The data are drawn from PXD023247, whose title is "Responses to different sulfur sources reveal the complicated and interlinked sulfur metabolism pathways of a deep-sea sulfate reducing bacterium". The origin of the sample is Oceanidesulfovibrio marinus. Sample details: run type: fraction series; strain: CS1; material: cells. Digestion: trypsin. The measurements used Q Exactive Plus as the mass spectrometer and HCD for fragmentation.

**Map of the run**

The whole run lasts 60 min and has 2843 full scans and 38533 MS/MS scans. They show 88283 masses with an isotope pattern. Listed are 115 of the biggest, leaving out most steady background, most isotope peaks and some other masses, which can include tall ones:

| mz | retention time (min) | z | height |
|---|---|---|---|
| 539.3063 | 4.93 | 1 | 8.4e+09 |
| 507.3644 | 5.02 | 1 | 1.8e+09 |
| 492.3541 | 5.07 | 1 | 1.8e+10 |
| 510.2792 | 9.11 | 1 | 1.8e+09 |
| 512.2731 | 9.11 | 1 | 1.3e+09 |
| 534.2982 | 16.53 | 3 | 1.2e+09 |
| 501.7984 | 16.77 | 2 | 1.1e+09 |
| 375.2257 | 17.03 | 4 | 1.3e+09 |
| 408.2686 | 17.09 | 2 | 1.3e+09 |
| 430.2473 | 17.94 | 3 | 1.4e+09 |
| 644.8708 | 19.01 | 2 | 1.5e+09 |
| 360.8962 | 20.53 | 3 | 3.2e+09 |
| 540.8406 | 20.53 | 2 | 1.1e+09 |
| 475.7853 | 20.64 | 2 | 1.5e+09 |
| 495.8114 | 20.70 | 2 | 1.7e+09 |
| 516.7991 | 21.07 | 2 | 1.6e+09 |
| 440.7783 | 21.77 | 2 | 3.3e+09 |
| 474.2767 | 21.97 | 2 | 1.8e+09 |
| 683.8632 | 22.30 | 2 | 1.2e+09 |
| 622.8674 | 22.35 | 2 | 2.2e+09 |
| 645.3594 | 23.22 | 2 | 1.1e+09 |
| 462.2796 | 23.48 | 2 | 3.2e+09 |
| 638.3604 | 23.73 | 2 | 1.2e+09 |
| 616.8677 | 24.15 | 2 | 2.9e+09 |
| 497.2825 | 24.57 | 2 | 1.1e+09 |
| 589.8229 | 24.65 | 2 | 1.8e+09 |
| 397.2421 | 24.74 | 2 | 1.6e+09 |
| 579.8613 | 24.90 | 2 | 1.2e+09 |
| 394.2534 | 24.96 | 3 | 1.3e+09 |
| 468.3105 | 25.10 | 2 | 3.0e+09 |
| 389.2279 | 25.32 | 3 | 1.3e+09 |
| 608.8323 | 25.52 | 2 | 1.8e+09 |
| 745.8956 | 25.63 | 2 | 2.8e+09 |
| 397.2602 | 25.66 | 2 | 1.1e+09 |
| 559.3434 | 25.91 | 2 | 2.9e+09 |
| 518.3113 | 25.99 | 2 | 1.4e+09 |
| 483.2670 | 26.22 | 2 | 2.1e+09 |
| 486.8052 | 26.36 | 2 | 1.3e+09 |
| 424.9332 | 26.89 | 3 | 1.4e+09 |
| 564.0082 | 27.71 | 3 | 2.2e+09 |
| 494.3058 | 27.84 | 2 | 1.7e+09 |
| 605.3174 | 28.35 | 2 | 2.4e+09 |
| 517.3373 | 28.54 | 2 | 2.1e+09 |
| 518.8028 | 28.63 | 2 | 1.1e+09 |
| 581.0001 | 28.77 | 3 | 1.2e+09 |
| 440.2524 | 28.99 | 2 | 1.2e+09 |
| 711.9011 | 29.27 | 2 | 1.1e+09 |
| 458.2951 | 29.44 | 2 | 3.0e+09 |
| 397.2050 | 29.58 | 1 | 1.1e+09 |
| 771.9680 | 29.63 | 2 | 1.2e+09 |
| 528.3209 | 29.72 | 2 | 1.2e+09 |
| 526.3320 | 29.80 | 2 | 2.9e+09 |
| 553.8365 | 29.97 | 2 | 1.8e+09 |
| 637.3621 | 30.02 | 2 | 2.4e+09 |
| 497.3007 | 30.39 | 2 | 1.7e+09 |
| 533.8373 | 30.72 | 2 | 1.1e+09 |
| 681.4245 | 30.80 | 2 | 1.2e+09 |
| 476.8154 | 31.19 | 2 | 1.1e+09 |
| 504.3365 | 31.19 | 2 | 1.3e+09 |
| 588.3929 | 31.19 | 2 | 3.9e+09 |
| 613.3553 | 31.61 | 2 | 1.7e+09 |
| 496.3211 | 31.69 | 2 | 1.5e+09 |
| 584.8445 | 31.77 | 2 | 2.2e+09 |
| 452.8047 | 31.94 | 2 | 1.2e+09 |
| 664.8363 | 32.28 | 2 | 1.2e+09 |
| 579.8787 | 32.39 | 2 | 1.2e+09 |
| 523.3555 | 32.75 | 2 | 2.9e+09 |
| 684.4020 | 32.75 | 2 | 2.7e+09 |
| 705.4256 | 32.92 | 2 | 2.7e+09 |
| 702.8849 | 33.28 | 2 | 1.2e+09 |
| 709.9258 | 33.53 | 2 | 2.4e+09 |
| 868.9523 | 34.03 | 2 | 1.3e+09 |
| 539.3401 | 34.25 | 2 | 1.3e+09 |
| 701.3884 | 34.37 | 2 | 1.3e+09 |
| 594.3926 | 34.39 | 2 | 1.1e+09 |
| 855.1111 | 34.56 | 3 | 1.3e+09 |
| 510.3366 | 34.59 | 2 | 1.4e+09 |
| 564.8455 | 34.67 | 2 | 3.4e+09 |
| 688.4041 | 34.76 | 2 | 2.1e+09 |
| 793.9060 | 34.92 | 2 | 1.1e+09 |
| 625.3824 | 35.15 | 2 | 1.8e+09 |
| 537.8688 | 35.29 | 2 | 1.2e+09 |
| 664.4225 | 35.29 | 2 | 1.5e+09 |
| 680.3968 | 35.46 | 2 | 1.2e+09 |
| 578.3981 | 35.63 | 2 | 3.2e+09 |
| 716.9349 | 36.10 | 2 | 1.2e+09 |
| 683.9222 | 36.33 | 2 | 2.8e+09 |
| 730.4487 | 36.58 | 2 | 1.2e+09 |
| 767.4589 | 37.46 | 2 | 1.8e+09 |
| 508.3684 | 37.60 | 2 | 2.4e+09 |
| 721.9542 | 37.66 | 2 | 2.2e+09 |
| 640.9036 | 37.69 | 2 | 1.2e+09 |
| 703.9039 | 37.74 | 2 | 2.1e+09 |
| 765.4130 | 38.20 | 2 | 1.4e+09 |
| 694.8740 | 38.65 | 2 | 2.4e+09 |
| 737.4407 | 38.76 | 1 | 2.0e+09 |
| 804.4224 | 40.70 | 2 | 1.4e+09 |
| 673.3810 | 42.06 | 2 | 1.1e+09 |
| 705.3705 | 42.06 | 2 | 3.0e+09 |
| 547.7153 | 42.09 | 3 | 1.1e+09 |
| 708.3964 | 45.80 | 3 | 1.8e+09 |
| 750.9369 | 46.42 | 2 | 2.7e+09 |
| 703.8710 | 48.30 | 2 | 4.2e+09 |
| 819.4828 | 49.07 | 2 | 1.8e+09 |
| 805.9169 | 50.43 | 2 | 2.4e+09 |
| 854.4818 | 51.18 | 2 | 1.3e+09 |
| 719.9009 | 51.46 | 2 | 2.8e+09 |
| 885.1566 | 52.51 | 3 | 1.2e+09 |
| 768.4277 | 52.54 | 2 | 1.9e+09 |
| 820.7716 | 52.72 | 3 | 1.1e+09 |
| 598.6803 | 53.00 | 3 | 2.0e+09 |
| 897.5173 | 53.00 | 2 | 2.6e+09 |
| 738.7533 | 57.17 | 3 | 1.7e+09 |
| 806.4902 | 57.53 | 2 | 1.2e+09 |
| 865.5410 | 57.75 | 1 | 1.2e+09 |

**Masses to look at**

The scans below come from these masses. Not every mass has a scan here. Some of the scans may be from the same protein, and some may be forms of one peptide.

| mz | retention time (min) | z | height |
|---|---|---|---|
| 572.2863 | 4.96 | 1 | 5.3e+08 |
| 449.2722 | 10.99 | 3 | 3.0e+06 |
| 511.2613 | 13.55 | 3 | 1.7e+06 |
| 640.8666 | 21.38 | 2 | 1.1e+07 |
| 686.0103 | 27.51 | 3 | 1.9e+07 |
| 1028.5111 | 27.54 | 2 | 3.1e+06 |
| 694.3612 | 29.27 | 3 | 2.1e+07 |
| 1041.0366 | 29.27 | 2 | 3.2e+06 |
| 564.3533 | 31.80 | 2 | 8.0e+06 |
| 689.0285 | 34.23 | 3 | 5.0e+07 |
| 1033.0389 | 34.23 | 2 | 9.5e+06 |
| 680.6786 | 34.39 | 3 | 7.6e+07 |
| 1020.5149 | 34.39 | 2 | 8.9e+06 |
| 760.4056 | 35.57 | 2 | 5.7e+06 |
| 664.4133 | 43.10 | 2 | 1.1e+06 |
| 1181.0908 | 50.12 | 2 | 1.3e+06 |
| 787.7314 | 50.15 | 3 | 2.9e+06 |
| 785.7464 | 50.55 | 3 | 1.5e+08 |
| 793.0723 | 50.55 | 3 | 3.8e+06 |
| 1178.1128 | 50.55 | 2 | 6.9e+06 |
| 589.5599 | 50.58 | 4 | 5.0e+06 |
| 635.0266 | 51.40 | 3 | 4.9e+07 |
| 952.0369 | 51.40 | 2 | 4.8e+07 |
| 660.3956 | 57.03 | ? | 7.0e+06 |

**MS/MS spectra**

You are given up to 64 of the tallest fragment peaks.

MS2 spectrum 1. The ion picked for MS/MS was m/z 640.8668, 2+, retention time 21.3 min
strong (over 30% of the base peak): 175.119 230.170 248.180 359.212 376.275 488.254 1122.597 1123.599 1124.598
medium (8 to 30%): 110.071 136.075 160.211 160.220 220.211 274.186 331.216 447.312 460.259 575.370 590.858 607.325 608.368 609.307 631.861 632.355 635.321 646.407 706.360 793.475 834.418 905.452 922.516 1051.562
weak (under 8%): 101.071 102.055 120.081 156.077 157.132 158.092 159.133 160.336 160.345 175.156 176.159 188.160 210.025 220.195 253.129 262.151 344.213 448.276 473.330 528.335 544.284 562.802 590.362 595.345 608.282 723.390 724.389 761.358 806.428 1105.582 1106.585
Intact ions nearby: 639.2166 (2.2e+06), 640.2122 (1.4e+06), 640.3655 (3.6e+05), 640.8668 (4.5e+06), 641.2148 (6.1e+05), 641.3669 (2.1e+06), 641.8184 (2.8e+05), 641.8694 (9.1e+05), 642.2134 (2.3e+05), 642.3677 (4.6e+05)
Identified fragments: whole tag at 230.17, y1 at 376.28, b2 at 488.25, b1 at 359.21, precursor-NH3++ at 632.36, y4 at 646.41, y2 at 447.31, b3 at 635.32, y3 at 575.37, y5 at 793.48, b5 at 834.42, b4 at 706.36, y6 at 922.52, precursor-H2O++ at 631.86, a1 at 331.22, b6 at 905.45, a2 at 460.26, a3 at 607.33, Imm-Q at 101.07, Imm-F at 120.08, Imm-E at 102.06
Proposed sequence: (tmt)-EEFAQAK(tmt)
Confidence in the match: 0.99
From: Malate dehydrogenase (DQK91_21620, A0A6P1ZBZ7)

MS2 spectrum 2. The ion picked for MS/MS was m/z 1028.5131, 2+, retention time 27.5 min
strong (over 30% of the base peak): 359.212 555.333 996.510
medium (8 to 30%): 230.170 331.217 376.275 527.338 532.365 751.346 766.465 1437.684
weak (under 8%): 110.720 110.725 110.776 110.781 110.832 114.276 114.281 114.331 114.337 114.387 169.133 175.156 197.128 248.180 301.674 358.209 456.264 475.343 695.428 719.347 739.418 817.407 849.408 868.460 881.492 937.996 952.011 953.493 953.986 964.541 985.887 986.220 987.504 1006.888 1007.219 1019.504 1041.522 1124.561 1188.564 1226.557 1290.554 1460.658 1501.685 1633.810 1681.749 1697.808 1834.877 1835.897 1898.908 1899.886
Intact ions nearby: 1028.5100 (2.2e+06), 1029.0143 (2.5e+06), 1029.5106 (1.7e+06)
Identified fragments: precursor-CH4SO++ at 996.51, b1 at 359.21, b3 at 555.33, y1 at 376.28, whole tag at 230.17, y5 at 766.47, y11++ at 751.35, a3 at 527.34, y3 at 532.37, a1 at 331.22, y11-CH4SO at 1437.68, y11 at 1501.69, b2 at 456.26, y13-CH4SO at 1633.81, precursor-H2O++ at 1019.50, y11-CH4SO++ at 719.35, y4 at 695.43, y13 at 1697.81, y13++ at 849.41, b6 at 868.46, b9-CH4SO at 1226.56, b9 at 1290.55, y2 at 475.34, y13-CH4SO++ at 817.41, y8-CH4SO at 1124.56, y7 at 1041.52, internal PV-CO at 169.13, internal PV at 197.13, b11-CH4SO at 1460.66, b5 at 739.42, y6 at 881.49, y8 at 1188.56
Proposed sequence: (tmt)-EPVPSEM(ox)C(cam)DAYGVK(tmt)
Confidence in the match: 0.99
From: Malate dehydrogenase (DQK91_21620, A0A6P1ZBZ7)

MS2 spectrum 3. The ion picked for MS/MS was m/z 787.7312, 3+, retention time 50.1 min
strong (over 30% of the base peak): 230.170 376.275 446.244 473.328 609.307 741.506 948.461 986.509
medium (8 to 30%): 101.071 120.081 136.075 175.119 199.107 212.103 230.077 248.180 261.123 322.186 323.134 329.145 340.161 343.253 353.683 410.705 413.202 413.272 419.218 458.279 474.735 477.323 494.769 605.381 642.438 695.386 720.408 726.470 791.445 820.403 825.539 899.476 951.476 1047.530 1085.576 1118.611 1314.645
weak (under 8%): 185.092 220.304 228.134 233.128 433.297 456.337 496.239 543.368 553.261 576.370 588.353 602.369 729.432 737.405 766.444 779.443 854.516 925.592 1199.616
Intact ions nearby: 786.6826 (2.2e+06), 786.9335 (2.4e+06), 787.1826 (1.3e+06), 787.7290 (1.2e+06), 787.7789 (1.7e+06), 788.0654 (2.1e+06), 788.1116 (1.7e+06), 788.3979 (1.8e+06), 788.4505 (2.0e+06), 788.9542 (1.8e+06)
Identified fragments: b3 at 609.31, y8 at 986.51, b2 at 446.24, b6 at 948.46, whole tag at 230.17, y11 at 1314.65, y5 at 695.39, b5 at 820.40, y1 at 175.12, y2 at 322.19, y7 at 899.48, y9 at 1085.58, internal PNQ at 340.16, Imm-F at 120.08, internal VN(deam)N at 329.15, b7 at 1047.53, Imm-Y at 136.08, Imm-Q at 101.07, y10 at 1199.62
Proposed sequence: (tmt)-TDYPNQVN(deam)NVSGFPYIFR
Confidence in the match: 0.80
Competing matches: (tmt)-TDYPNQVNN(deam)VSGFPYIFR, probability 0.10
From: Malate dehydrogenase (DQK91_21620, A0A6P1ZBZ7)

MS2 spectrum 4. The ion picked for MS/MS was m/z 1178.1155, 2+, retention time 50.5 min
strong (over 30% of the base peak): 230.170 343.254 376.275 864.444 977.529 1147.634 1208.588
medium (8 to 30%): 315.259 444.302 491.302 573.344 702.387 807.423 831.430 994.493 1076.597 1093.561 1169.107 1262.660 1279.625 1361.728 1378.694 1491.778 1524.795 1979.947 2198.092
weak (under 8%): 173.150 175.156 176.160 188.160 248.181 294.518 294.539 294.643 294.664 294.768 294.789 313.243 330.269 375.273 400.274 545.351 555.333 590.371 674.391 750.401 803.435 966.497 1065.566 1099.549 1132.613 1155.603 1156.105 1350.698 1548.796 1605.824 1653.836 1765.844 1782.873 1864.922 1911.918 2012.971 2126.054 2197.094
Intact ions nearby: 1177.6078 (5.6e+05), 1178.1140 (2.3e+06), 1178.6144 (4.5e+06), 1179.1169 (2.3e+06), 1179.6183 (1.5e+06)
Identified fragments: y1 at 376.28, whole tag at 230.17, y6 at 864.44, b8 at 1208.59, y7 at 977.53, y9 at 1147.63, b1 at 343.25, b5 at 831.43, b6 at 994.49, b7 at 1093.56, b10 at 1378.69, y10 at 1262.66, b4 at 702.39, b3 at 573.34, b9 at 1279.63, y2 at 491.30, a1 at 315.26, precursor-H2O++ at 1169.11, y5 at 807.42, y8 at 1076.60, b2 at 444.30, b11 at 1491.78, y11 at 1361.73, b16 at 1979.95, y12 at 1524.80, y3 at 590.37, y4 at 750.40, y16 at 2012.97, a5 at 803.44, b12 at 1548.80, a6 at 966.50, y14 at 1782.87, y13 at 1653.84, a4 at 674.39, a3 at 545.35, y15 at 1911.92, b14 at 1765.84, a10 at 1350.70, a7 at 1065.57, b13 at 1605.82, b15 at 1864.92, b3-H2O at 555.33
Proposed sequence: (tmt)-ITEEEYVDAVLGGC(cam)VDK(tmt)
Confidence in the match: 0.99
From: Alpha-hydroxy-acid oxidizing protein (DQK91_06525, A0A6P1ZI89)

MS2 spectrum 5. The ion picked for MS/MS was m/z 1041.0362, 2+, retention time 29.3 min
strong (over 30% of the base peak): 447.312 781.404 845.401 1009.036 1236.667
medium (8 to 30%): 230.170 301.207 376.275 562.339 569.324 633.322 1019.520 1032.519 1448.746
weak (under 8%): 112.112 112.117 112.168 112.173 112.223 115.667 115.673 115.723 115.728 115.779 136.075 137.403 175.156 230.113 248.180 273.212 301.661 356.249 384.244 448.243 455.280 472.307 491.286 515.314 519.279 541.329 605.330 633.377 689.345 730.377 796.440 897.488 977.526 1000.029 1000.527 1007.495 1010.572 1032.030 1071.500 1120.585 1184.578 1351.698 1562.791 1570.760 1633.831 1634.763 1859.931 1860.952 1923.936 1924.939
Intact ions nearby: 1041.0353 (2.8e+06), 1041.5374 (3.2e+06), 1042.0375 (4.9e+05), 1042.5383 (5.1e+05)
Identified fragments: precursor-CH4SO++ at 1009.04, y2 at 447.31, y9 at 1236.67, b6-CH4SO at 781.40, b6 at 845.40, b4 at 633.32, b4-CH4SO at 569.32, whole tag at 230.17, y1 at 376.28, y11 at 1448.75, precursor-NH3++ at 1032.52, b1 at 301.21, y3 at 562.34, y6 at 897.49, b3 at 519.28, y4 at 633.38, b3-CH4SO at 455.28, b2 at 448.24, y5 at 796.44, b13-CH4SO at 1570.76, b13 at 1634.76, b2-CH4SO at 384.24, a1 at 273.21, y7 at 1010.57, precursor-H2O++ at 1032.03, y12 at 1562.79, a4 at 605.33, a3 at 491.29, b8-CH4SO at 1007.50, b9 at 1184.58, b8 at 1071.50, b5 at 730.38, y13 at 1633.83, b9-CH4SO at 1120.59, Imm-Y at 136.08, y10 at 1351.70
Proposed sequence: (tmt)-AM(ox)ANPDPEITYADAK(tmt)
Confidence in the match: 0.99
From: Malate dehydrogenase (DQK91_21620, A0A6P1ZBZ7)

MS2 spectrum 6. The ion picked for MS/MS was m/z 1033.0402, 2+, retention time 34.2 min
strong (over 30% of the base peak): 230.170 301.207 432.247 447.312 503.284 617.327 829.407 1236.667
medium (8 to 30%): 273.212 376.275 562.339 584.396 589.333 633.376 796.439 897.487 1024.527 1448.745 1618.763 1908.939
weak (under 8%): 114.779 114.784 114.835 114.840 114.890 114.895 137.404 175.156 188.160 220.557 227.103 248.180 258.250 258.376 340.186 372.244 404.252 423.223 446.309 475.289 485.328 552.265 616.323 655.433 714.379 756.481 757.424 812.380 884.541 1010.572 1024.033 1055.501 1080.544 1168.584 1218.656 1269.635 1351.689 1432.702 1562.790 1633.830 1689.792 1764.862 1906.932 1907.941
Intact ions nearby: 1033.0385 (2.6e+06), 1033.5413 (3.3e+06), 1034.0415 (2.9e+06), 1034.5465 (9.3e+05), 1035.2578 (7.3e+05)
Against scan 5, the neutral mass is about 15.99 Da lighter. Shared peaks include that scan's y5, y6, y7, y9, y10, y11, y12 and y13. Moved by the same mass: that scan's b2 to 432.25, b3 to 503.28, b4 to 617.33, b5 to 714.38, b6 to 829.41.
Identified fragments: y2 at 447.31, b6 at 829.41, b4 at 617.33, y9 at 1236.67, b3 at 503.28, whole tag at 230.17, b2 at 432.25, b1 at 301.21, y11 at 1448.75, y1 at 376.28, precursor-NH3++ at 1024.53, y6 at 897.49, y3 at 562.34, y4 at 633.38, b13 at 1618.76, y5 at 796.44, a4 at 589.33, a1 at 273.21, y7 at 1010.57, a2 at 404.25, precursor-H2O++ at 1024.03, a3 at 475.29, b8 at 1055.50, b5 at 714.38, y12 at 1562.79, b9 at 1168.58, y13 at 1633.83, b6-NH3 at 812.38, y10 at 1351.69, b10 at 1269.64, internal PEI at 340.19, internal PE at 227.10, b11 at 1432.70, y14 at 1764.86, y9-H2O at 1218.66, b14 at 1689.79, internal PDPEI at 552.27
Proposed sequence: (tmt)-AMANPDPEITYADAK(tmt)
Confidence in the match: 0.99
From: Malate dehydrogenase (DQK91_21620, A0A6P1ZBZ7)

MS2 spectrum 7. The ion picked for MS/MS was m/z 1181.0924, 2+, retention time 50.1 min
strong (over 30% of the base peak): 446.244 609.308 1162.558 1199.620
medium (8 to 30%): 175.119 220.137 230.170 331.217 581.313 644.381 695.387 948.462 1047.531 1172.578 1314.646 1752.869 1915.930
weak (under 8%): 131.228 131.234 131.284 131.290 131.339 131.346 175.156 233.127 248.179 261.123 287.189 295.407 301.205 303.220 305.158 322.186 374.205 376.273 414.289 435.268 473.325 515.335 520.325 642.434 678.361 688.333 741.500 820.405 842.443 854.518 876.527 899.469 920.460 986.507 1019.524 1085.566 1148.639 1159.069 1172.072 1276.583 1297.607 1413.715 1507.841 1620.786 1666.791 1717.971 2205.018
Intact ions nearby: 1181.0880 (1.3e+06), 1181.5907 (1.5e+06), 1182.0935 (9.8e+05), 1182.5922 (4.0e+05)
Identified fragments: b2 at 446.24, y10 at 1199.62, b3 at 609.31, b8 at 1162.56, y11 at 1314.65, whole tag at 230.17, b7 at 1047.53, precursor-NH3++ at 1172.58, b6 at 948.46, y1 at 175.12, y15 at 1752.87, y5 at 695.39, y16 at 1915.93, b1 at 331.22, a3 at 581.31, precursor-H2O++ at 1172.07, y2 at 322.19, y5-NH3 at 678.36, b13 at 1666.79, b5 at 820.41, y12 at 1413.72, y8 at 986.51, y7 at 899.47, internal YP at 261.12, a1 at 303.22, y3 at 435.27, internal PYI at 374.21, y2-NH3 at 305.16, internal YP-CO at 233.13
Proposed sequence: (tmt)-TDYPNQVN(deam)NVSGFPYIFR
Confidence in the match: 0.99
From: Malate dehydrogenase (DQK91_21620, A0A6P1ZBZ7)

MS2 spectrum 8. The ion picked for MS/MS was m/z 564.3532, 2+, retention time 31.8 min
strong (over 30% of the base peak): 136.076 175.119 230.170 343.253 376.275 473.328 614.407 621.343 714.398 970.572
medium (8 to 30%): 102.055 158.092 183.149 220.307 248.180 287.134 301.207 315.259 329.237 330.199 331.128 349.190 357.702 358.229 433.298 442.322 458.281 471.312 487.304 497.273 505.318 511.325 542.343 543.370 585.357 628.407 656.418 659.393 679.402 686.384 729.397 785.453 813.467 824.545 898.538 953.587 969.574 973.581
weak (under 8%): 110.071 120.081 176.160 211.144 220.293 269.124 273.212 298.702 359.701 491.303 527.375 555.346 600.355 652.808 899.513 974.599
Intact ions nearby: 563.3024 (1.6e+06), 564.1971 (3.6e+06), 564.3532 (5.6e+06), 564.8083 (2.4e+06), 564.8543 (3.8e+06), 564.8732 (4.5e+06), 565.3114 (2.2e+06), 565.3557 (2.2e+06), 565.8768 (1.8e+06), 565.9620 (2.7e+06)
Identified fragments: whole tag at 230.17, y1 at 175.12, b4 at 614.41, b1 at 343.25, y7 at 785.45, b2 at 442.32, a1 at 315.26, y6 at 686.38, Imm-E at 102.06, y4-NH3 at 497.27, b3 at 543.37, b7 at 953.59, y1-NH3 at 158.09, b6 at 824.55, y2-NH3 at 287.13, precursor-H2O++ at 555.35
Proposed sequence: (tmt)-LVTAPLER
Confidence in the match: 0.99
From: Efflux RND transporter permease subunit (E8L03_12225, A0ABX6NHL8)
Likely interfering peptide: (tmt)-AVAEEVAMPADK(tmt), 3+, precursor 563.65. Ions: y1 at 376.28, b3 at 471.31, y2 at 491.30, b4 at 600.36, y4 at 659.39, b5 at 729.40

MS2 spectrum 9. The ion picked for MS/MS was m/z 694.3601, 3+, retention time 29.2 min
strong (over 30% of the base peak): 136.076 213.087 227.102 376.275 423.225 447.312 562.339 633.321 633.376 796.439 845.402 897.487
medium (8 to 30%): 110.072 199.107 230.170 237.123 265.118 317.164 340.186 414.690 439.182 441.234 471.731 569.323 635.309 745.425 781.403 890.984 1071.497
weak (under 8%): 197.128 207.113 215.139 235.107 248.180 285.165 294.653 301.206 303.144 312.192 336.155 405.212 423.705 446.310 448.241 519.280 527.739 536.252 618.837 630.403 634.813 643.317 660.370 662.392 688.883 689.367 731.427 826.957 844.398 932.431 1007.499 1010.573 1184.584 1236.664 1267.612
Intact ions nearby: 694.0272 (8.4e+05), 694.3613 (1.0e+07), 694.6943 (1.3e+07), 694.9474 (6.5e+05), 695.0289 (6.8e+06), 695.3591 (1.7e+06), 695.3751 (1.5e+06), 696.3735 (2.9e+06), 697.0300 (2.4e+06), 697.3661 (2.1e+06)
Same neutral mass as scan 5, in a different charge state and at about the same time. Recurring here: that scan's y1, y2, y3, y4, y5, y6, y7 and y9.
Identified fragments: b6 at 845.40, y2 at 447.31, y4 at 633.38, internal PE at 227.10, y3 at 562.34, b4 at 633.32, y1 at 376.28, internal PD at 213.09, Imm-Y at 136.08, y5 at 796.44, y6 at 897.49, b8 at 1071.50, b6-CH4SO at 781.40, whole tag at 230.17, internal PEI at 340.19, internal TY-CO at 237.12, internal PE-CO at 199.11, b4-CH4SO at 569.32, internal TY at 265.12, internal PDPE at 439.18, internal PEIT at 441.23, internal IT at 215.14, b3 at 519.28, b2 at 448.24, b8-CH4SO at 1007.50, b9 at 1184.58, y7 at 1010.57, internal YA-CO at 207.11, y9 at 1236.66, b10-H2O at 1267.61, internal IT-H2O at 197.13, b1 at 301.21, y9++ at 618.84, internal YA at 235.11, internal TYA at 336.16
Proposed sequence: (tmt)-AM(ox)ANPDPEITYADAK(tmt)
Confidence in the match: 0.99
From: Malate dehydrogenase (DQK91_21620, A0A6P1ZBZ7)

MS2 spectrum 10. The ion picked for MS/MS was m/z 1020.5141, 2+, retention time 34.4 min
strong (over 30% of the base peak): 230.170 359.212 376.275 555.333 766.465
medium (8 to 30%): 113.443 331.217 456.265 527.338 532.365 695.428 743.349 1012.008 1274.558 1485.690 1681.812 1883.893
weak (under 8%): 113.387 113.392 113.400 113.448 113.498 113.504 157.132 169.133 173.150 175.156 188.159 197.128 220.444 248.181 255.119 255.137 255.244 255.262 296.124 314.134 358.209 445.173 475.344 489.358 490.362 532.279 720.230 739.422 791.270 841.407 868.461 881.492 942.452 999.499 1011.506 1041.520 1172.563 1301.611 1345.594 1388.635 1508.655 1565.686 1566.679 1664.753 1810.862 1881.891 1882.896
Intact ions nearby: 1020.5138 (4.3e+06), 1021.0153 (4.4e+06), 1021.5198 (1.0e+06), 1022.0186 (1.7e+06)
Compared with scan 2, this peptide measures about 16.00 Da lighter. Shared peaks include scan 2's b6, y1, y2, y3, y4, y5, y6 and y7. Moved by the same mass, divided by the ion's charge: scan 2's b9 to 1274.56, y8 to 1172.56, y11 to 1485.69, y11++ to 743.35, y13 to 1681.81.
Identified fragments: b1 at 359.21, b3 at 555.33, y1 at 376.28, whole tag at 230.17, y5 at 766.47, y11 at 1485.69, a1 at 331.22, y3 at 532.37, y11++ at 743.35, y13 at 1681.81, a3 at 527.34, b9 at 1274.56, b2 at 456.27, y4 at 695.43, precursor-H2O++ isotope at 1012.01, y2 at 475.34, y13++ at 841.41, b6 at 868.46, y8 at 1172.56, precursor-H2O++ at 1011.51, y7 at 1041.52, internal PV-CO at 169.13, y6 at 881.49, b13 at 1664.75, internal PSEMC(cam)D at 720.23, b11 at 1508.66, b7 at 999.50, b10 at 1345.59, internal PSE at 314.13, internal PV at 197.13, b5 at 739.42, b12 isotope at 1566.68, y9 at 1301.61, y10 at 1388.64, b12 at 1565.69, internal PSEM at 445.17, internal PSE-H2O at 296.12
Proposed sequence: (tmt)-EPVPSEMC(cam)DAYGVK(tmt)
Confidence in the match: 0.99
From: Malate dehydrogenase (DQK91_21620, A0A6P1ZBZ7)

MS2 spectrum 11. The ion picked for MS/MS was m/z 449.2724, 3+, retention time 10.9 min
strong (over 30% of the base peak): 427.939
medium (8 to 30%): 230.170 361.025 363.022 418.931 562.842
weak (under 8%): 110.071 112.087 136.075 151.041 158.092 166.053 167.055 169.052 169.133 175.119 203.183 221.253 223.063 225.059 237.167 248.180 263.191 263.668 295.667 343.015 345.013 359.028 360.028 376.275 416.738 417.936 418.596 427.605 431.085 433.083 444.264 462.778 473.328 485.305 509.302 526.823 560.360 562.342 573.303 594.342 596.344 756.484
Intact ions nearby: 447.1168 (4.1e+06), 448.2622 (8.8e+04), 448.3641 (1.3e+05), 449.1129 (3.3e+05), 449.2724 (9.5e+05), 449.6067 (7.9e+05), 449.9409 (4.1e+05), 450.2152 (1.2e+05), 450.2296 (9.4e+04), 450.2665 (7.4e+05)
Identified fragments: precursor-CH4SO+++ at 427.94, whole tag at 230.17, y2 at 473.33, y7++ at 485.31, y1 at 376.28, y3 at 560.36, y2++ at 237.17, y5 at 756.48, b3-NH3 at 573.30, Imm-R-NH3 at 112.09, b3++ at 295.67
Proposed sequence: (tmt)-M(ox)GRPVSPK(tmt)
Confidence in the match: 0.90
From: Alpha-hydroxy-acid oxidizing protein (DQK91_06525, A0A6P1ZI89)

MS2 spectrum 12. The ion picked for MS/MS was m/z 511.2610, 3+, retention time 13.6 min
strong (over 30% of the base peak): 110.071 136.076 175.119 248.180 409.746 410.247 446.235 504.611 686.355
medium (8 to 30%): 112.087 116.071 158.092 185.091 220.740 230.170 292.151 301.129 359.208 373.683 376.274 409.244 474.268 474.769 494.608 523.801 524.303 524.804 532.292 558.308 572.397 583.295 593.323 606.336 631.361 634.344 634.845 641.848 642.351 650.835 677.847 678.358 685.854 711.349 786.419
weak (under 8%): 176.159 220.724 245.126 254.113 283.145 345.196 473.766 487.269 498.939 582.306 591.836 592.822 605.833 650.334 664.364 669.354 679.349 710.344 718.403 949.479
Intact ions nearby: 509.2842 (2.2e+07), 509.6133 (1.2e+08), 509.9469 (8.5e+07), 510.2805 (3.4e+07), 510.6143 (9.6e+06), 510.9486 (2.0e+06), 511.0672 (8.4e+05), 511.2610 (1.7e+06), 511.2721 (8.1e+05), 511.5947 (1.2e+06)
Identified fragments: y1 at 175.12, Imm-H at 110.07, y4 at 446.24, Imm-Y at 136.08, whole tag at 230.17, b5 at 786.42, y5++ at 292.15, y1-NH3 at 158.09, y5 at 583.30, y6++ at 373.68, b3 at 558.31, Imm-R-NH3 at 112.09, b2 at 487.27, y5-H2O++ at 283.15, b6 at 949.48
Proposed sequence: (tmt)-QEALDYHSSPR
Confidence in the match: 0.99
From: Malate dehydrogenase (DQK91_21620, A0A6P1ZBZ7)

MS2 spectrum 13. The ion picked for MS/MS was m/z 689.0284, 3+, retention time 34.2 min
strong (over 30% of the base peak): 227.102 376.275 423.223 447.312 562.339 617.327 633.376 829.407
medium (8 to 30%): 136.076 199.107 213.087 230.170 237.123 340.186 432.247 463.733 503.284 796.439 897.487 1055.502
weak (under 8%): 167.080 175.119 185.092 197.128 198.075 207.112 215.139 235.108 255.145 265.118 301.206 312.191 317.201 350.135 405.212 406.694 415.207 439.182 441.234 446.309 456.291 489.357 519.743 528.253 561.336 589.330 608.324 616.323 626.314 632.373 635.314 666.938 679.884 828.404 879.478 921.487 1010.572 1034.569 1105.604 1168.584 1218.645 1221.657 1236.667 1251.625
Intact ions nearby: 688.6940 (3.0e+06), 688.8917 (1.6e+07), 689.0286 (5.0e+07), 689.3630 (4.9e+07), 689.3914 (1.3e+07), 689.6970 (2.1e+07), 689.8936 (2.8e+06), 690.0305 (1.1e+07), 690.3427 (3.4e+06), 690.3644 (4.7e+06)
Same neutral mass as scan 6, in a different charge state and at about the same time. Shared peaks include scan 6's y1, y2, y3, y4, y5, y6, y7 and y9.
Identified fragments: b6 at 829.41, b4 at 617.33, y2 at 447.31, internal PE at 227.10, y4 at 633.38, y3 at 562.34, y1 at 376.28, y6 at 897.49, y5 at 796.44, b8 at 1055.50, internal PD at 213.09, Imm-Y at 136.08, whole tag at 230.17, internal PEI at 340.19, internal PE-CO at 199.11, b3 at 503.28, internal TY-CO at 237.12, b2 at 432.25, internal TY at 265.12, internal PEIT at 441.23, y9 at 1236.67, internal IT at 215.14, internal PDPE at 439.18, b1 at 301.21, b10-H2O at 1251.63, internal YA-CO at 207.11, y7 at 1010.57, y9-H2O at 1218.65, a4 at 589.33, internal PD-CO at 185.09, internal YAD at 350.14, internal YA at 235.11, b9 at 1168.58, internal IT-H2O at 197.13, y6-H2O at 879.48
Proposed sequence: (tmt)-AMANPDPEITYADAK(tmt)
Confidence in the match: 0.99
From: Malate dehydrogenase (DQK91_21620, A0A6P1ZBZ7)

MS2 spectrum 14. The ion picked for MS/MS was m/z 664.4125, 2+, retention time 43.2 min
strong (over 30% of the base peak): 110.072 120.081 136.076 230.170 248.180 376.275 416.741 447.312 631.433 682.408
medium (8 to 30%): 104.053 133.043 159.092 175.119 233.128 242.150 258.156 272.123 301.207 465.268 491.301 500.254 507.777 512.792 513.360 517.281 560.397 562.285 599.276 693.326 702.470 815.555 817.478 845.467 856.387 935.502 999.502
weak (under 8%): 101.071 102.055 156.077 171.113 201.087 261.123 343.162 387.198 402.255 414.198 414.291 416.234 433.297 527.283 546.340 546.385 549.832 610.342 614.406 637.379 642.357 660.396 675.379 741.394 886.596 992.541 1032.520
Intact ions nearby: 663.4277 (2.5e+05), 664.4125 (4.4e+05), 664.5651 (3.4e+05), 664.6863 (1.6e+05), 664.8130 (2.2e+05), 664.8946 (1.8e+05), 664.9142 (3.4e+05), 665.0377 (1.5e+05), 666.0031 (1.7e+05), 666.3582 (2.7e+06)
Identified fragments: y1 at 376.28, whole tag at 230.17, y2 at 447.31, y4 at 631.43, y5 at 702.47, y3 at 560.40, b3 at 242.15, y6 at 815.56, internal AAE at 272.12, b2 at 171.11, y7 at 886.60, internal AAAE at 343.16, Imm-E at 102.06, y4-NH3 at 614.41
Proposed sequence: VAAAEALAALAK(tmt)
Confidence in the match: 0.99
From: Malate dehydrogenase (DQK91_21620, A0A6P1ZBZ7)

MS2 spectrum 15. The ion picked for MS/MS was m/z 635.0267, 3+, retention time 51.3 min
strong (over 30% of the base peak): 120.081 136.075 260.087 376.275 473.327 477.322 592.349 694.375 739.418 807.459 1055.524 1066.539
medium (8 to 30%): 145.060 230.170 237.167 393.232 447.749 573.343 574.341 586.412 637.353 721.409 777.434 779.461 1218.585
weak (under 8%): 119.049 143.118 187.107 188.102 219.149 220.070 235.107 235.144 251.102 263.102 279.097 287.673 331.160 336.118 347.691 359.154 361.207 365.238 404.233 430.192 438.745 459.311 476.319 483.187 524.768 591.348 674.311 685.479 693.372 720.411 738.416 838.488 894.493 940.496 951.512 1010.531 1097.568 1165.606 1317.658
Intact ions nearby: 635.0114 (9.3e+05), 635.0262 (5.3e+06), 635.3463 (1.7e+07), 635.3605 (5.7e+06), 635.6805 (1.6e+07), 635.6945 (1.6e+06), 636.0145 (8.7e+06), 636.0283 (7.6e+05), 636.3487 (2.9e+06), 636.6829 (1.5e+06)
Identified fragments: y2 at 473.33, Imm-Y at 136.08, y1 at 376.28, Imm-F at 120.08, b7 at 1055.52, whole tag at 230.17, y2++ at 237.17, b5 at 777.43, y3 at 586.41, b8 at 1218.59, b3 at 573.34, b4 at 720.41, internal GYD at 336.12, y4 at 685.48, b9 at 1317.66, internal FGYD at 483.19, b6 at 940.50
Proposed sequence: (tmt)-ELTFGYDYVIPK(tmt)
Confidence in the match: 0.99
From: Malate dehydrogenase (DQK91_21620, A0A6P1ZBZ7)

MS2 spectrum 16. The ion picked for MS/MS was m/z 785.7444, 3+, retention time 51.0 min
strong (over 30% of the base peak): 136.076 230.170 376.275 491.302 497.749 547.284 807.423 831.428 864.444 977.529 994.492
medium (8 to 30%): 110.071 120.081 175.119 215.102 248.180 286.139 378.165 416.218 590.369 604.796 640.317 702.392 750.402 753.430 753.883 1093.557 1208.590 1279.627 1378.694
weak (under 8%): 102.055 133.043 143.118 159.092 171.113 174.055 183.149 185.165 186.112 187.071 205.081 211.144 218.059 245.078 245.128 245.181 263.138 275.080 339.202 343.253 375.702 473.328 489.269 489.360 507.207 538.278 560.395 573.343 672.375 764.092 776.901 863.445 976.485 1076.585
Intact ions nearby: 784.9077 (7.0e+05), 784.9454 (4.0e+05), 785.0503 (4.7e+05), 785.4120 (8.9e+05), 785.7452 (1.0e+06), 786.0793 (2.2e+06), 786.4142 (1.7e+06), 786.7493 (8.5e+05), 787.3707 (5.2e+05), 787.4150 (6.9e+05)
The same neutral mass as scan 4, in a different charge state and at about the same time. The peaks in common include that scan's y1, y2, y3, y4, y5, y6, y7 and y8.
Identified fragments: y6 at 864.44, Imm-Y at 136.08, b5 at 831.43, y1 at 376.28, b6 at 994.49, y2 at 491.30, y5 at 807.42, y7 at 977.53, whole tag at 230.17, internal YVD at 378.17, y3 at 590.37, b9 at 1279.63, b8 at 1208.59, y4 at 750.40, internal VDA at 286.14, internal VD at 215.10, b4 at 702.39, b10 at 1378.69, b7 at 1093.56, y7++ at 489.27, b3 at 573.34, internal DA at 187.07, internal GGC(cam) at 275.08, b6-H2O at 976.49, y8 at 1076.59, Imm-C(cam) at 133.04, b1 at 343.25, internal YV at 263.14, internal AV at 171.11, Imm-E at 102.06, internal EYVD at 507.21, internal AV-CO at 143.12, internal GC(cam) at 218.06, y4++ at 375.70
Proposed sequence: (tmt)-ITEEEYVDAVLGGC(cam)VDK(tmt)
Confidence in the match: 0.99
From: Alpha-hydroxy-acid oxidizing protein (DQK91_06525, A0A6P1ZI89)

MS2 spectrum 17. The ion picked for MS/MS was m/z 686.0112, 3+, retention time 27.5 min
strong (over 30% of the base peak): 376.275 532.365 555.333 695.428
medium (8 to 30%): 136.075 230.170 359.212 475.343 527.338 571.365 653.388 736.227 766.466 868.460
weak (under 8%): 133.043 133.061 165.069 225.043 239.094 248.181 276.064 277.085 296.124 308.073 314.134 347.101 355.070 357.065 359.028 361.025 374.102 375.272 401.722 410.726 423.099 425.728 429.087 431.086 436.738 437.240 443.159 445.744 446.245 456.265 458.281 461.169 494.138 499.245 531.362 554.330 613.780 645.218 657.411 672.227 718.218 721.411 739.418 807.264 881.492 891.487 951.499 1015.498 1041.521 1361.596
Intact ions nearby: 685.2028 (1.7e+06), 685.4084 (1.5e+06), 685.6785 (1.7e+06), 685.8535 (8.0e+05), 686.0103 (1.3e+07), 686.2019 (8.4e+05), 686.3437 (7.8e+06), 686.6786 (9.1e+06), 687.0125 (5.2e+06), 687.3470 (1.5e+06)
Same neutral mass as scan 2, at another charge and at about the same time. The peaks in common include that scan's b6, y1, y2, y3, y4, y5, y6 and y7.
Identified fragments: b3 at 555.33, y3 at 532.37, y1 at 376.28, y4 at 695.43, b1 at 359.21, internal PSEM(ox)C(cam)D at 736.23, Imm-Y at 136.08, b6 at 868.46, y2 at 475.34, y5 at 766.47, a3 at 527.34, whole tag at 230.17, internal PSEM(ox) at 461.17, internal C(cam)D at 276.06, b5 at 739.42, b7 at 1015.50, internal C(cam)DA at 347.10, internal M(ox)C(cam)D at 423.10, y6 at 881.49, b2 at 456.27, Imm-C(cam) at 133.04, internal PSE-H2O at 296.12, y7 at 1041.52, internal M(ox)C(cam) at 308.07, internal PSE at 314.13, internal M(ox)C(cam)DA at 494.14, b5-H2O at 721.41, b10 at 1361.60, b7-CH4SO at 951.50, internal EM(ox) at 277.09
Proposed sequence: (tmt)-EPVPSEM(ox)C(cam)DAYGVK(tmt)
Confidence in the match: 0.99
From: Malate dehydrogenase (DQK91_21620, A0A6P1ZBZ7)

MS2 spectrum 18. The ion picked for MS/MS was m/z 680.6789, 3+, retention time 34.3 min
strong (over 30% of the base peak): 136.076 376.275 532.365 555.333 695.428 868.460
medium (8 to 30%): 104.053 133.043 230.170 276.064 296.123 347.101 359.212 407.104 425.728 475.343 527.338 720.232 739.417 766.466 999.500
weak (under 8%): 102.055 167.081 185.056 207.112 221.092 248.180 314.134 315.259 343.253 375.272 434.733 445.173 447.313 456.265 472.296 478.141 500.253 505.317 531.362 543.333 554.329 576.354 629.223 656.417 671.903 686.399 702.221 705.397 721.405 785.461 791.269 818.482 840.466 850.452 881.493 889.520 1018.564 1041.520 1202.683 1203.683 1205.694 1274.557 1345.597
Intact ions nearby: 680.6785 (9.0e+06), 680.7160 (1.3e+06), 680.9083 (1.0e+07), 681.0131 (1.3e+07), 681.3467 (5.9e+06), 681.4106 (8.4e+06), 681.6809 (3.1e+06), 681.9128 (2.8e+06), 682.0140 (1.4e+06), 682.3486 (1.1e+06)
The same neutral mass as scan 10, at another charge and at about the same time. Shared peaks include scan 10's b10, y1, y2, y3, y4, y5, y6 and y7.
Identified fragments: y3 at 532.37, b3 at 555.33, y1 at 376.28, y4 at 695.43, b6 at 868.46, Imm-Y at 136.08, y2 at 475.34, whole tag at 230.17, Imm-M at 104.05, internal C(cam)D at 276.06, b7 at 999.50, internal PSEMC(cam)D at 720.23, b1 at 359.21, Imm-C(cam) at 133.04, internal C(cam)DA at 347.10, y5 at 766.47, internal MC(cam)D at 407.10, a3 at 527.34, internal PSE-H2O at 296.12, b5 at 739.42, internal PSE at 314.13, y6 at 881.49, b10 at 1345.60, b9 at 1274.56, Imm-E at 102.06, y7 at 1041.52, b2 at 456.27, b5-H2O at 721.41, internal YG at 221.09, internal PSEM at 445.17, b6-H2O at 850.45, a6 at 840.47, internal MC(cam)DA at 478.14
Proposed sequence: (tmt)-EPVPSEMC(cam)DAYGVK(tmt)
Confidence in the match: 0.99
From: Malate dehydrogenase (DQK91_21620, A0A6P1ZBZ7)
Likely interfering peptide: (tmt)-IEALEAEK(tmt), 2+, precursor 680.91. Ions: b2 at 472.30, y2 at 505.32, b3 at 543.33, y3 at 576.35, b4 at 656.42, y4 at 705.40, b5 at 785.46, y5 at 818.48, y6 at 889.52, y7 at 1018.56

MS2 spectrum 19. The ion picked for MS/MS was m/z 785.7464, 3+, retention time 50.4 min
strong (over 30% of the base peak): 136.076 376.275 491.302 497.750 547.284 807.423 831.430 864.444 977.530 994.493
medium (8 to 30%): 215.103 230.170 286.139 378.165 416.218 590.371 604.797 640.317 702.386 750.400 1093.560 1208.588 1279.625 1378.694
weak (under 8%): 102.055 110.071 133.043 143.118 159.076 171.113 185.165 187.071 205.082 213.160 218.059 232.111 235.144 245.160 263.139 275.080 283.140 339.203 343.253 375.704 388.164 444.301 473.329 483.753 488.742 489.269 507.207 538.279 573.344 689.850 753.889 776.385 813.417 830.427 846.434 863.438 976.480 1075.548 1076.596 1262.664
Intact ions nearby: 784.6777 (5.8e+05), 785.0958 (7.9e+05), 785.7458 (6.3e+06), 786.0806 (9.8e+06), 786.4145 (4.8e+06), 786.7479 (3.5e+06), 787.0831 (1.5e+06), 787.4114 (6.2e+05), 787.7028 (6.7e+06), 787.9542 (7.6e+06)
The same neutral mass as scan 4, at another charge and at about the same time. Shared peaks include that scan's y2, y3, y4, y5, y6, y7, y8 and y10.
Identified fragments: Imm-Y at 136.08, y6 at 864.44, b5 at 831.43, y1 at 376.28, y2 at 491.30, b6 at 994.49, y5 at 807.42, y7 at 977.53, y3 at 590.37, internal YVD at 378.17, b9 at 1279.63, b8 at 1208.59, y4 at 750.40, whole tag at 230.17, internal VD at 215.10, internal VDA at 286.14, b4 at 702.39, b7 at 1093.56, b10 at 1378.69, y7++ at 489.27, b3 at 573.34, internal GGC(cam) at 275.08, internal DA at 187.07, b6-H2O at 976.48, b1 at 343.25, Imm-C(cam) at 133.04, internal AV at 171.11, internal YV at 263.14, y4++ at 375.70, internal GC(cam) at 218.06, y8 at 1076.60, b2 at 444.30, Imm-E at 102.06, internal EYVD at 507.21, internal LGGC(cam) at 388.16, internal VL at 213.16, b5-H2O at 813.42, y12-H2O++ at 753.89, internal AV-CO at 143.12, internal VL-CO at 185.17, internal DA-CO at 159.08, y6-H2O at 846.43, y10 at 1262.66, internal YV-CO at 235.14, b7-H2O at 1075.55
Proposed sequence: (tmt)-ITEEEYVDAVLGGC(cam)VDK(tmt)
Confidence in the match: 0.99
From: Alpha-hydroxy-acid oxidizing protein (DQK91_06525, A0A6P1ZI89)

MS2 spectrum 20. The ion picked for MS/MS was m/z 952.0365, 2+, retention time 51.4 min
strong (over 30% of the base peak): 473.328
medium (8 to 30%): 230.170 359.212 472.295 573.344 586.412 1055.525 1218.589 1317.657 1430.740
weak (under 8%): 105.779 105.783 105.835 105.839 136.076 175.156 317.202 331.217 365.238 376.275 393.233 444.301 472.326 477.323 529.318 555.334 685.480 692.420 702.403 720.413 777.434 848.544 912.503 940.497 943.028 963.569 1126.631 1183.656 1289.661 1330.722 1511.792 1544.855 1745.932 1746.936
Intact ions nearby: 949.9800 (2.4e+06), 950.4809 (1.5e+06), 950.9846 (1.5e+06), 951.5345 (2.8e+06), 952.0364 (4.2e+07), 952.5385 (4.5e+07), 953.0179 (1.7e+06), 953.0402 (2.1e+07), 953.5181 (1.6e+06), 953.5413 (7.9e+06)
The same neutral mass as scan 15, in a different charge state and at about the same time. Recurring here: scan 15's b6, b7, b8, b9, y1, y2, y3 and y4.
Identified fragments: y2 at 473.33, whole tag at 230.17, b7 at 1055.53, b10 at 1430.74, b1 at 359.21, b9 at 1317.66, y3 at 586.41, b3 at 573.34, b2 at 472.30, b8 at 1218.59, y1 at 376.28, y5 at 848.54, b4 at 720.41, Imm-Y at 136.08, b5 at 777.43, b6 at 940.50, y8 at 1183.66, precursor-H2O++ at 943.03, y4 at 685.48, a1 at 331.22, y6 at 963.57, a2 at 444.30, y9 at 1330.72, b4-H2O at 702.40, a4 at 692.42, a6 at 912.50, y7 at 1126.63, b3-H2O at 555.33, a9 at 1289.66, y11 at 1544.86
Proposed sequence: (tmt)-ELTFGYDYVIPK(tmt)
Confidence in the match: 0.99
From: Malate dehydrogenase (DQK91_21620, A0A6P1ZBZ7)

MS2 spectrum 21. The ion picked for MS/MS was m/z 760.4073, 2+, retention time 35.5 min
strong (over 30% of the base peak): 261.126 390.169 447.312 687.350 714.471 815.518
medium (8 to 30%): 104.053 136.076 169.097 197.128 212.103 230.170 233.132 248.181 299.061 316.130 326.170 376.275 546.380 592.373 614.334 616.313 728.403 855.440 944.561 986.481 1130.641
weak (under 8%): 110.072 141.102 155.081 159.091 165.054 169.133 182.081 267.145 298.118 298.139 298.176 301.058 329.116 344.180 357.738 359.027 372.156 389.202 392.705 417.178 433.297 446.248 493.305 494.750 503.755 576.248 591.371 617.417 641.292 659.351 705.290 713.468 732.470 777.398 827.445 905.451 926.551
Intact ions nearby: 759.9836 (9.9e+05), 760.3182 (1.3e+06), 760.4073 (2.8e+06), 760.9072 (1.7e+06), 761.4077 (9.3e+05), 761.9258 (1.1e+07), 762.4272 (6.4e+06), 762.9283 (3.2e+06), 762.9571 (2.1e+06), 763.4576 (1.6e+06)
Identified fragments: y5 at 714.47, b3 at 390.17, b2 at 261.13, y2 at 447.31, y6 at 815.52, y1 at 376.28, a2 at 233.13, whole tag at 230.17, Imm-M at 104.05, y7 at 944.56, y8 at 1130.64, internal PA at 169.10, y3 at 546.38, internal EW at 316.13, b3-CH4SO at 326.17, precursor-CH4SO++ at 728.40, b2-CH4SO at 197.13, b4 at 576.25, internal EW-H2O at 298.12, y4 at 617.42, Imm-W at 159.09, internal PA-CO at 141.10, b5 at 705.29, y7-H2O at 926.55, y5++ at 357.74, b3-H2O at 372.16, internal WET at 417.18, b5-CH4SO at 641.29
Proposed sequence: M(ox)LEWETPAVAK(tmt)
Confidence in the match: 0.99
From: Malate dehydrogenase (DQK91_21620, A0A6P1ZBZ7)

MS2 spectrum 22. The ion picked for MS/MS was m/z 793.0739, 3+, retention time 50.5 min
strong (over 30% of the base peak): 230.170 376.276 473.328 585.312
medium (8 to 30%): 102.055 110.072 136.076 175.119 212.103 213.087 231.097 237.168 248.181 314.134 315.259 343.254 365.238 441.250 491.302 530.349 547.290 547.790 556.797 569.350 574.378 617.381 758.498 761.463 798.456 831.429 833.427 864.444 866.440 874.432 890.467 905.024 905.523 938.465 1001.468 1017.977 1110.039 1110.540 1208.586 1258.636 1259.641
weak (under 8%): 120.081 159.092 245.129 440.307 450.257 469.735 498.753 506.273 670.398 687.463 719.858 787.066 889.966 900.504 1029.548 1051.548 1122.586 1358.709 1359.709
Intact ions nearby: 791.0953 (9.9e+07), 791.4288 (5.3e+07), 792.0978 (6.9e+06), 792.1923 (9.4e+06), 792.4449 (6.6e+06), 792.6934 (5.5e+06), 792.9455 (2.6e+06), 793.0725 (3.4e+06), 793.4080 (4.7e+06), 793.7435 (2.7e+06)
Identified fragments: no assignments
Proposed sequence: not identified

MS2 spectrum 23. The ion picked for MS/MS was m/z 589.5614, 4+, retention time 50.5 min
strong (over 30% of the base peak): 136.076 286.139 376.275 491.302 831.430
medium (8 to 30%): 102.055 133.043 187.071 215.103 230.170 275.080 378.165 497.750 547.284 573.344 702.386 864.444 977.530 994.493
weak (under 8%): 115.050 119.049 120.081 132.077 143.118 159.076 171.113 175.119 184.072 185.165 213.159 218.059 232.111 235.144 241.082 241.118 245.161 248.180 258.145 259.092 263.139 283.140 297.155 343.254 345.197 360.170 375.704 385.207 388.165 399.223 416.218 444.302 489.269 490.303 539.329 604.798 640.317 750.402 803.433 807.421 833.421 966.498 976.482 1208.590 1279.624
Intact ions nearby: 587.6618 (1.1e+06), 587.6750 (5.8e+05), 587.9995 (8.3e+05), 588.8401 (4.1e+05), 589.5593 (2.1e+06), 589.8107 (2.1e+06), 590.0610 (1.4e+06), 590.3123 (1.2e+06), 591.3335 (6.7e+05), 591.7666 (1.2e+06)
The same neutral mass as scan 4, at another charge and at about the same time. The peaks in common include scan 4's b8, b9, y1, y2, y4, y5, y6 and y7.
Identified fragments: Imm-Y at 136.08, y2 at 491.30, b5 at 831.43, y1 at 376.28, internal VDA at 286.14, b6 at 994.49, y6 at 864.44, b4 at 702.39, Imm-C(cam) at 133.04, b3 at 573.34, Imm-E at 102.06, whole tag at 230.17, internal DA at 187.07, internal VD at 215.10, internal GGC(cam) at 275.08, internal YVD at 378.17, y7 at 977.53, y5 at 807.42, internal AV at 171.11, y4 at 750.40, b1 at 343.25, y7++ at 489.27, a5 at 803.43, internal VL-CO at 185.17, b9 at 1279.62, internal GC(cam) at 218.06, internal DAVL at 399.22, b2 at 444.30, internal EE-H2O at 241.08, internal YV-CO at 235.14, y4++ at 375.70, internal YV at 263.14, internal AV-CO at 143.12, b8 at 1208.59, internal VDAV at 385.21, internal EE at 259.09, internal VL at 213.16, internal DA-CO at 159.08, internal GG at 115.05, a6 at 966.50, b6-H2O at 976.48, internal LGGC(cam) at 388.17
Proposed sequence: (tmt)-ITEEEYVDAVLGGC(cam)VDK(tmt)
Confidence in the match: 0.99
From: Alpha-hydroxy-acid oxidizing protein (DQK91_06525, A0A6P1ZI89)

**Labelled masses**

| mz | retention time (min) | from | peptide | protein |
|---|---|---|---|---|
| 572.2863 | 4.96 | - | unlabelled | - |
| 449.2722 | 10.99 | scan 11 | (tmt)-M(ox)GRPVSPK(tmt) | Alpha-hydroxy-acid oxidizing protein (A0A6P1ZI89) |
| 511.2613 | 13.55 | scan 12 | (tmt)-QEALDYHSSPR | Malate dehydrogenase (A0A6P1ZBZ7) |
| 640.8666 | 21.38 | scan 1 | (tmt)-EEFAQAK(tmt) | Malate dehydrogenase (A0A6P1ZBZ7) |
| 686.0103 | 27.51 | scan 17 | (tmt)-EPVPSEM(ox)C(cam)DAYGVK(tmt) | Malate dehydrogenase (A0A6P1ZBZ7) |
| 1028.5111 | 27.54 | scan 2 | (tmt)-EPVPSEM(ox)C(cam)DAYGVK(tmt) | Malate dehydrogenase (A0A6P1ZBZ7) |
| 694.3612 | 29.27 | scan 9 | (tmt)-AM(ox)ANPDPEITYADAK(tmt) | Malate dehydrogenase (A0A6P1ZBZ7) |
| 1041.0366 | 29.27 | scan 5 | (tmt)-AM(ox)ANPDPEITYADAK(tmt) | Malate dehydrogenase (A0A6P1ZBZ7) |
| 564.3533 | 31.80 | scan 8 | (tmt)-LVTAPLER | Efflux RND transporter permease subunit (A0ABX6NHL8) |
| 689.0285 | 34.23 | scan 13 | (tmt)-AMANPDPEITYADAK(tmt) | Malate dehydrogenase (A0A6P1ZBZ7) |
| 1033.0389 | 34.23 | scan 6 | (tmt)-AMANPDPEITYADAK(tmt) | Malate dehydrogenase (A0A6P1ZBZ7) |
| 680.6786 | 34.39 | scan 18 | (tmt)-EPVPSEMC(cam)DAYGVK(tmt) | Malate dehydrogenase (A0A6P1ZBZ7) |
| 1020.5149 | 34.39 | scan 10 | (tmt)-EPVPSEMC(cam)DAYGVK(tmt) | Malate dehydrogenase (A0A6P1ZBZ7) |
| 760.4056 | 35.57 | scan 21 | M(ox)LEWETPAVAK(tmt) | Malate dehydrogenase (A0A6P1ZBZ7) |
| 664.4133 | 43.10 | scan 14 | VAAAEALAALAK(tmt) | Malate dehydrogenase (A0A6P1ZBZ7) |
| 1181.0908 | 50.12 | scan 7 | (tmt)-TDYPNQVN(deam)NVSGFPYIFR | Malate dehydrogenase (A0A6P1ZBZ7) |
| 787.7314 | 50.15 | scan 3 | (tmt)-TDYPNQVN(deam)NVSGFPYIFR (uncertain) | Malate dehydrogenase (A0A6P1ZBZ7) |
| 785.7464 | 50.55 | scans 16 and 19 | (tmt)-ITEEEYVDAVLGGC(cam)VDK(tmt) | Alpha-hydroxy-acid oxidizing protein (A0A6P1ZI89) |
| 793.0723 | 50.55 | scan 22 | unlabelled | - |
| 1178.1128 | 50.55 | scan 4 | (tmt)-ITEEEYVDAVLGGC(cam)VDK(tmt) | Alpha-hydroxy-acid oxidizing protein (A0A6P1ZI89) |
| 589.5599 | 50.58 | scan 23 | (tmt)-ITEEEYVDAVLGGC(cam)VDK(tmt) | Alpha-hydroxy-acid oxidizing protein (A0A6P1ZI89) |
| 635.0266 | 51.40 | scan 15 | (tmt)-ELTFGYDYVIPK(tmt) | Malate dehydrogenase (A0A6P1ZBZ7) |
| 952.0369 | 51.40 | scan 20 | (tmt)-ELTFGYDYVIPK(tmt) | Malate dehydrogenase (A0A6P1ZBZ7) |
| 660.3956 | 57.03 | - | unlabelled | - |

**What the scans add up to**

- Scans 1, 2, 3, 5, 6, 7, 9, 10, 12, 13, 14, 15, 17, 18, 20 and 21: 8 peptides of Malate dehydrogenase (DQK91_21620, A0A6P1ZBZ7). These scans cover residues 7-17, 237-243, 282-296, 309-326, 342-379 and 385-395 of its 436 residues.
- Scans 4, 11, 16, 19 and 23: 2 peptides of Alpha-hydroxy-acid oxidizing protein (DQK91_06525, A0A6P1ZI89). These scans cover residues 97-113 and 184-191 of its 342 residues.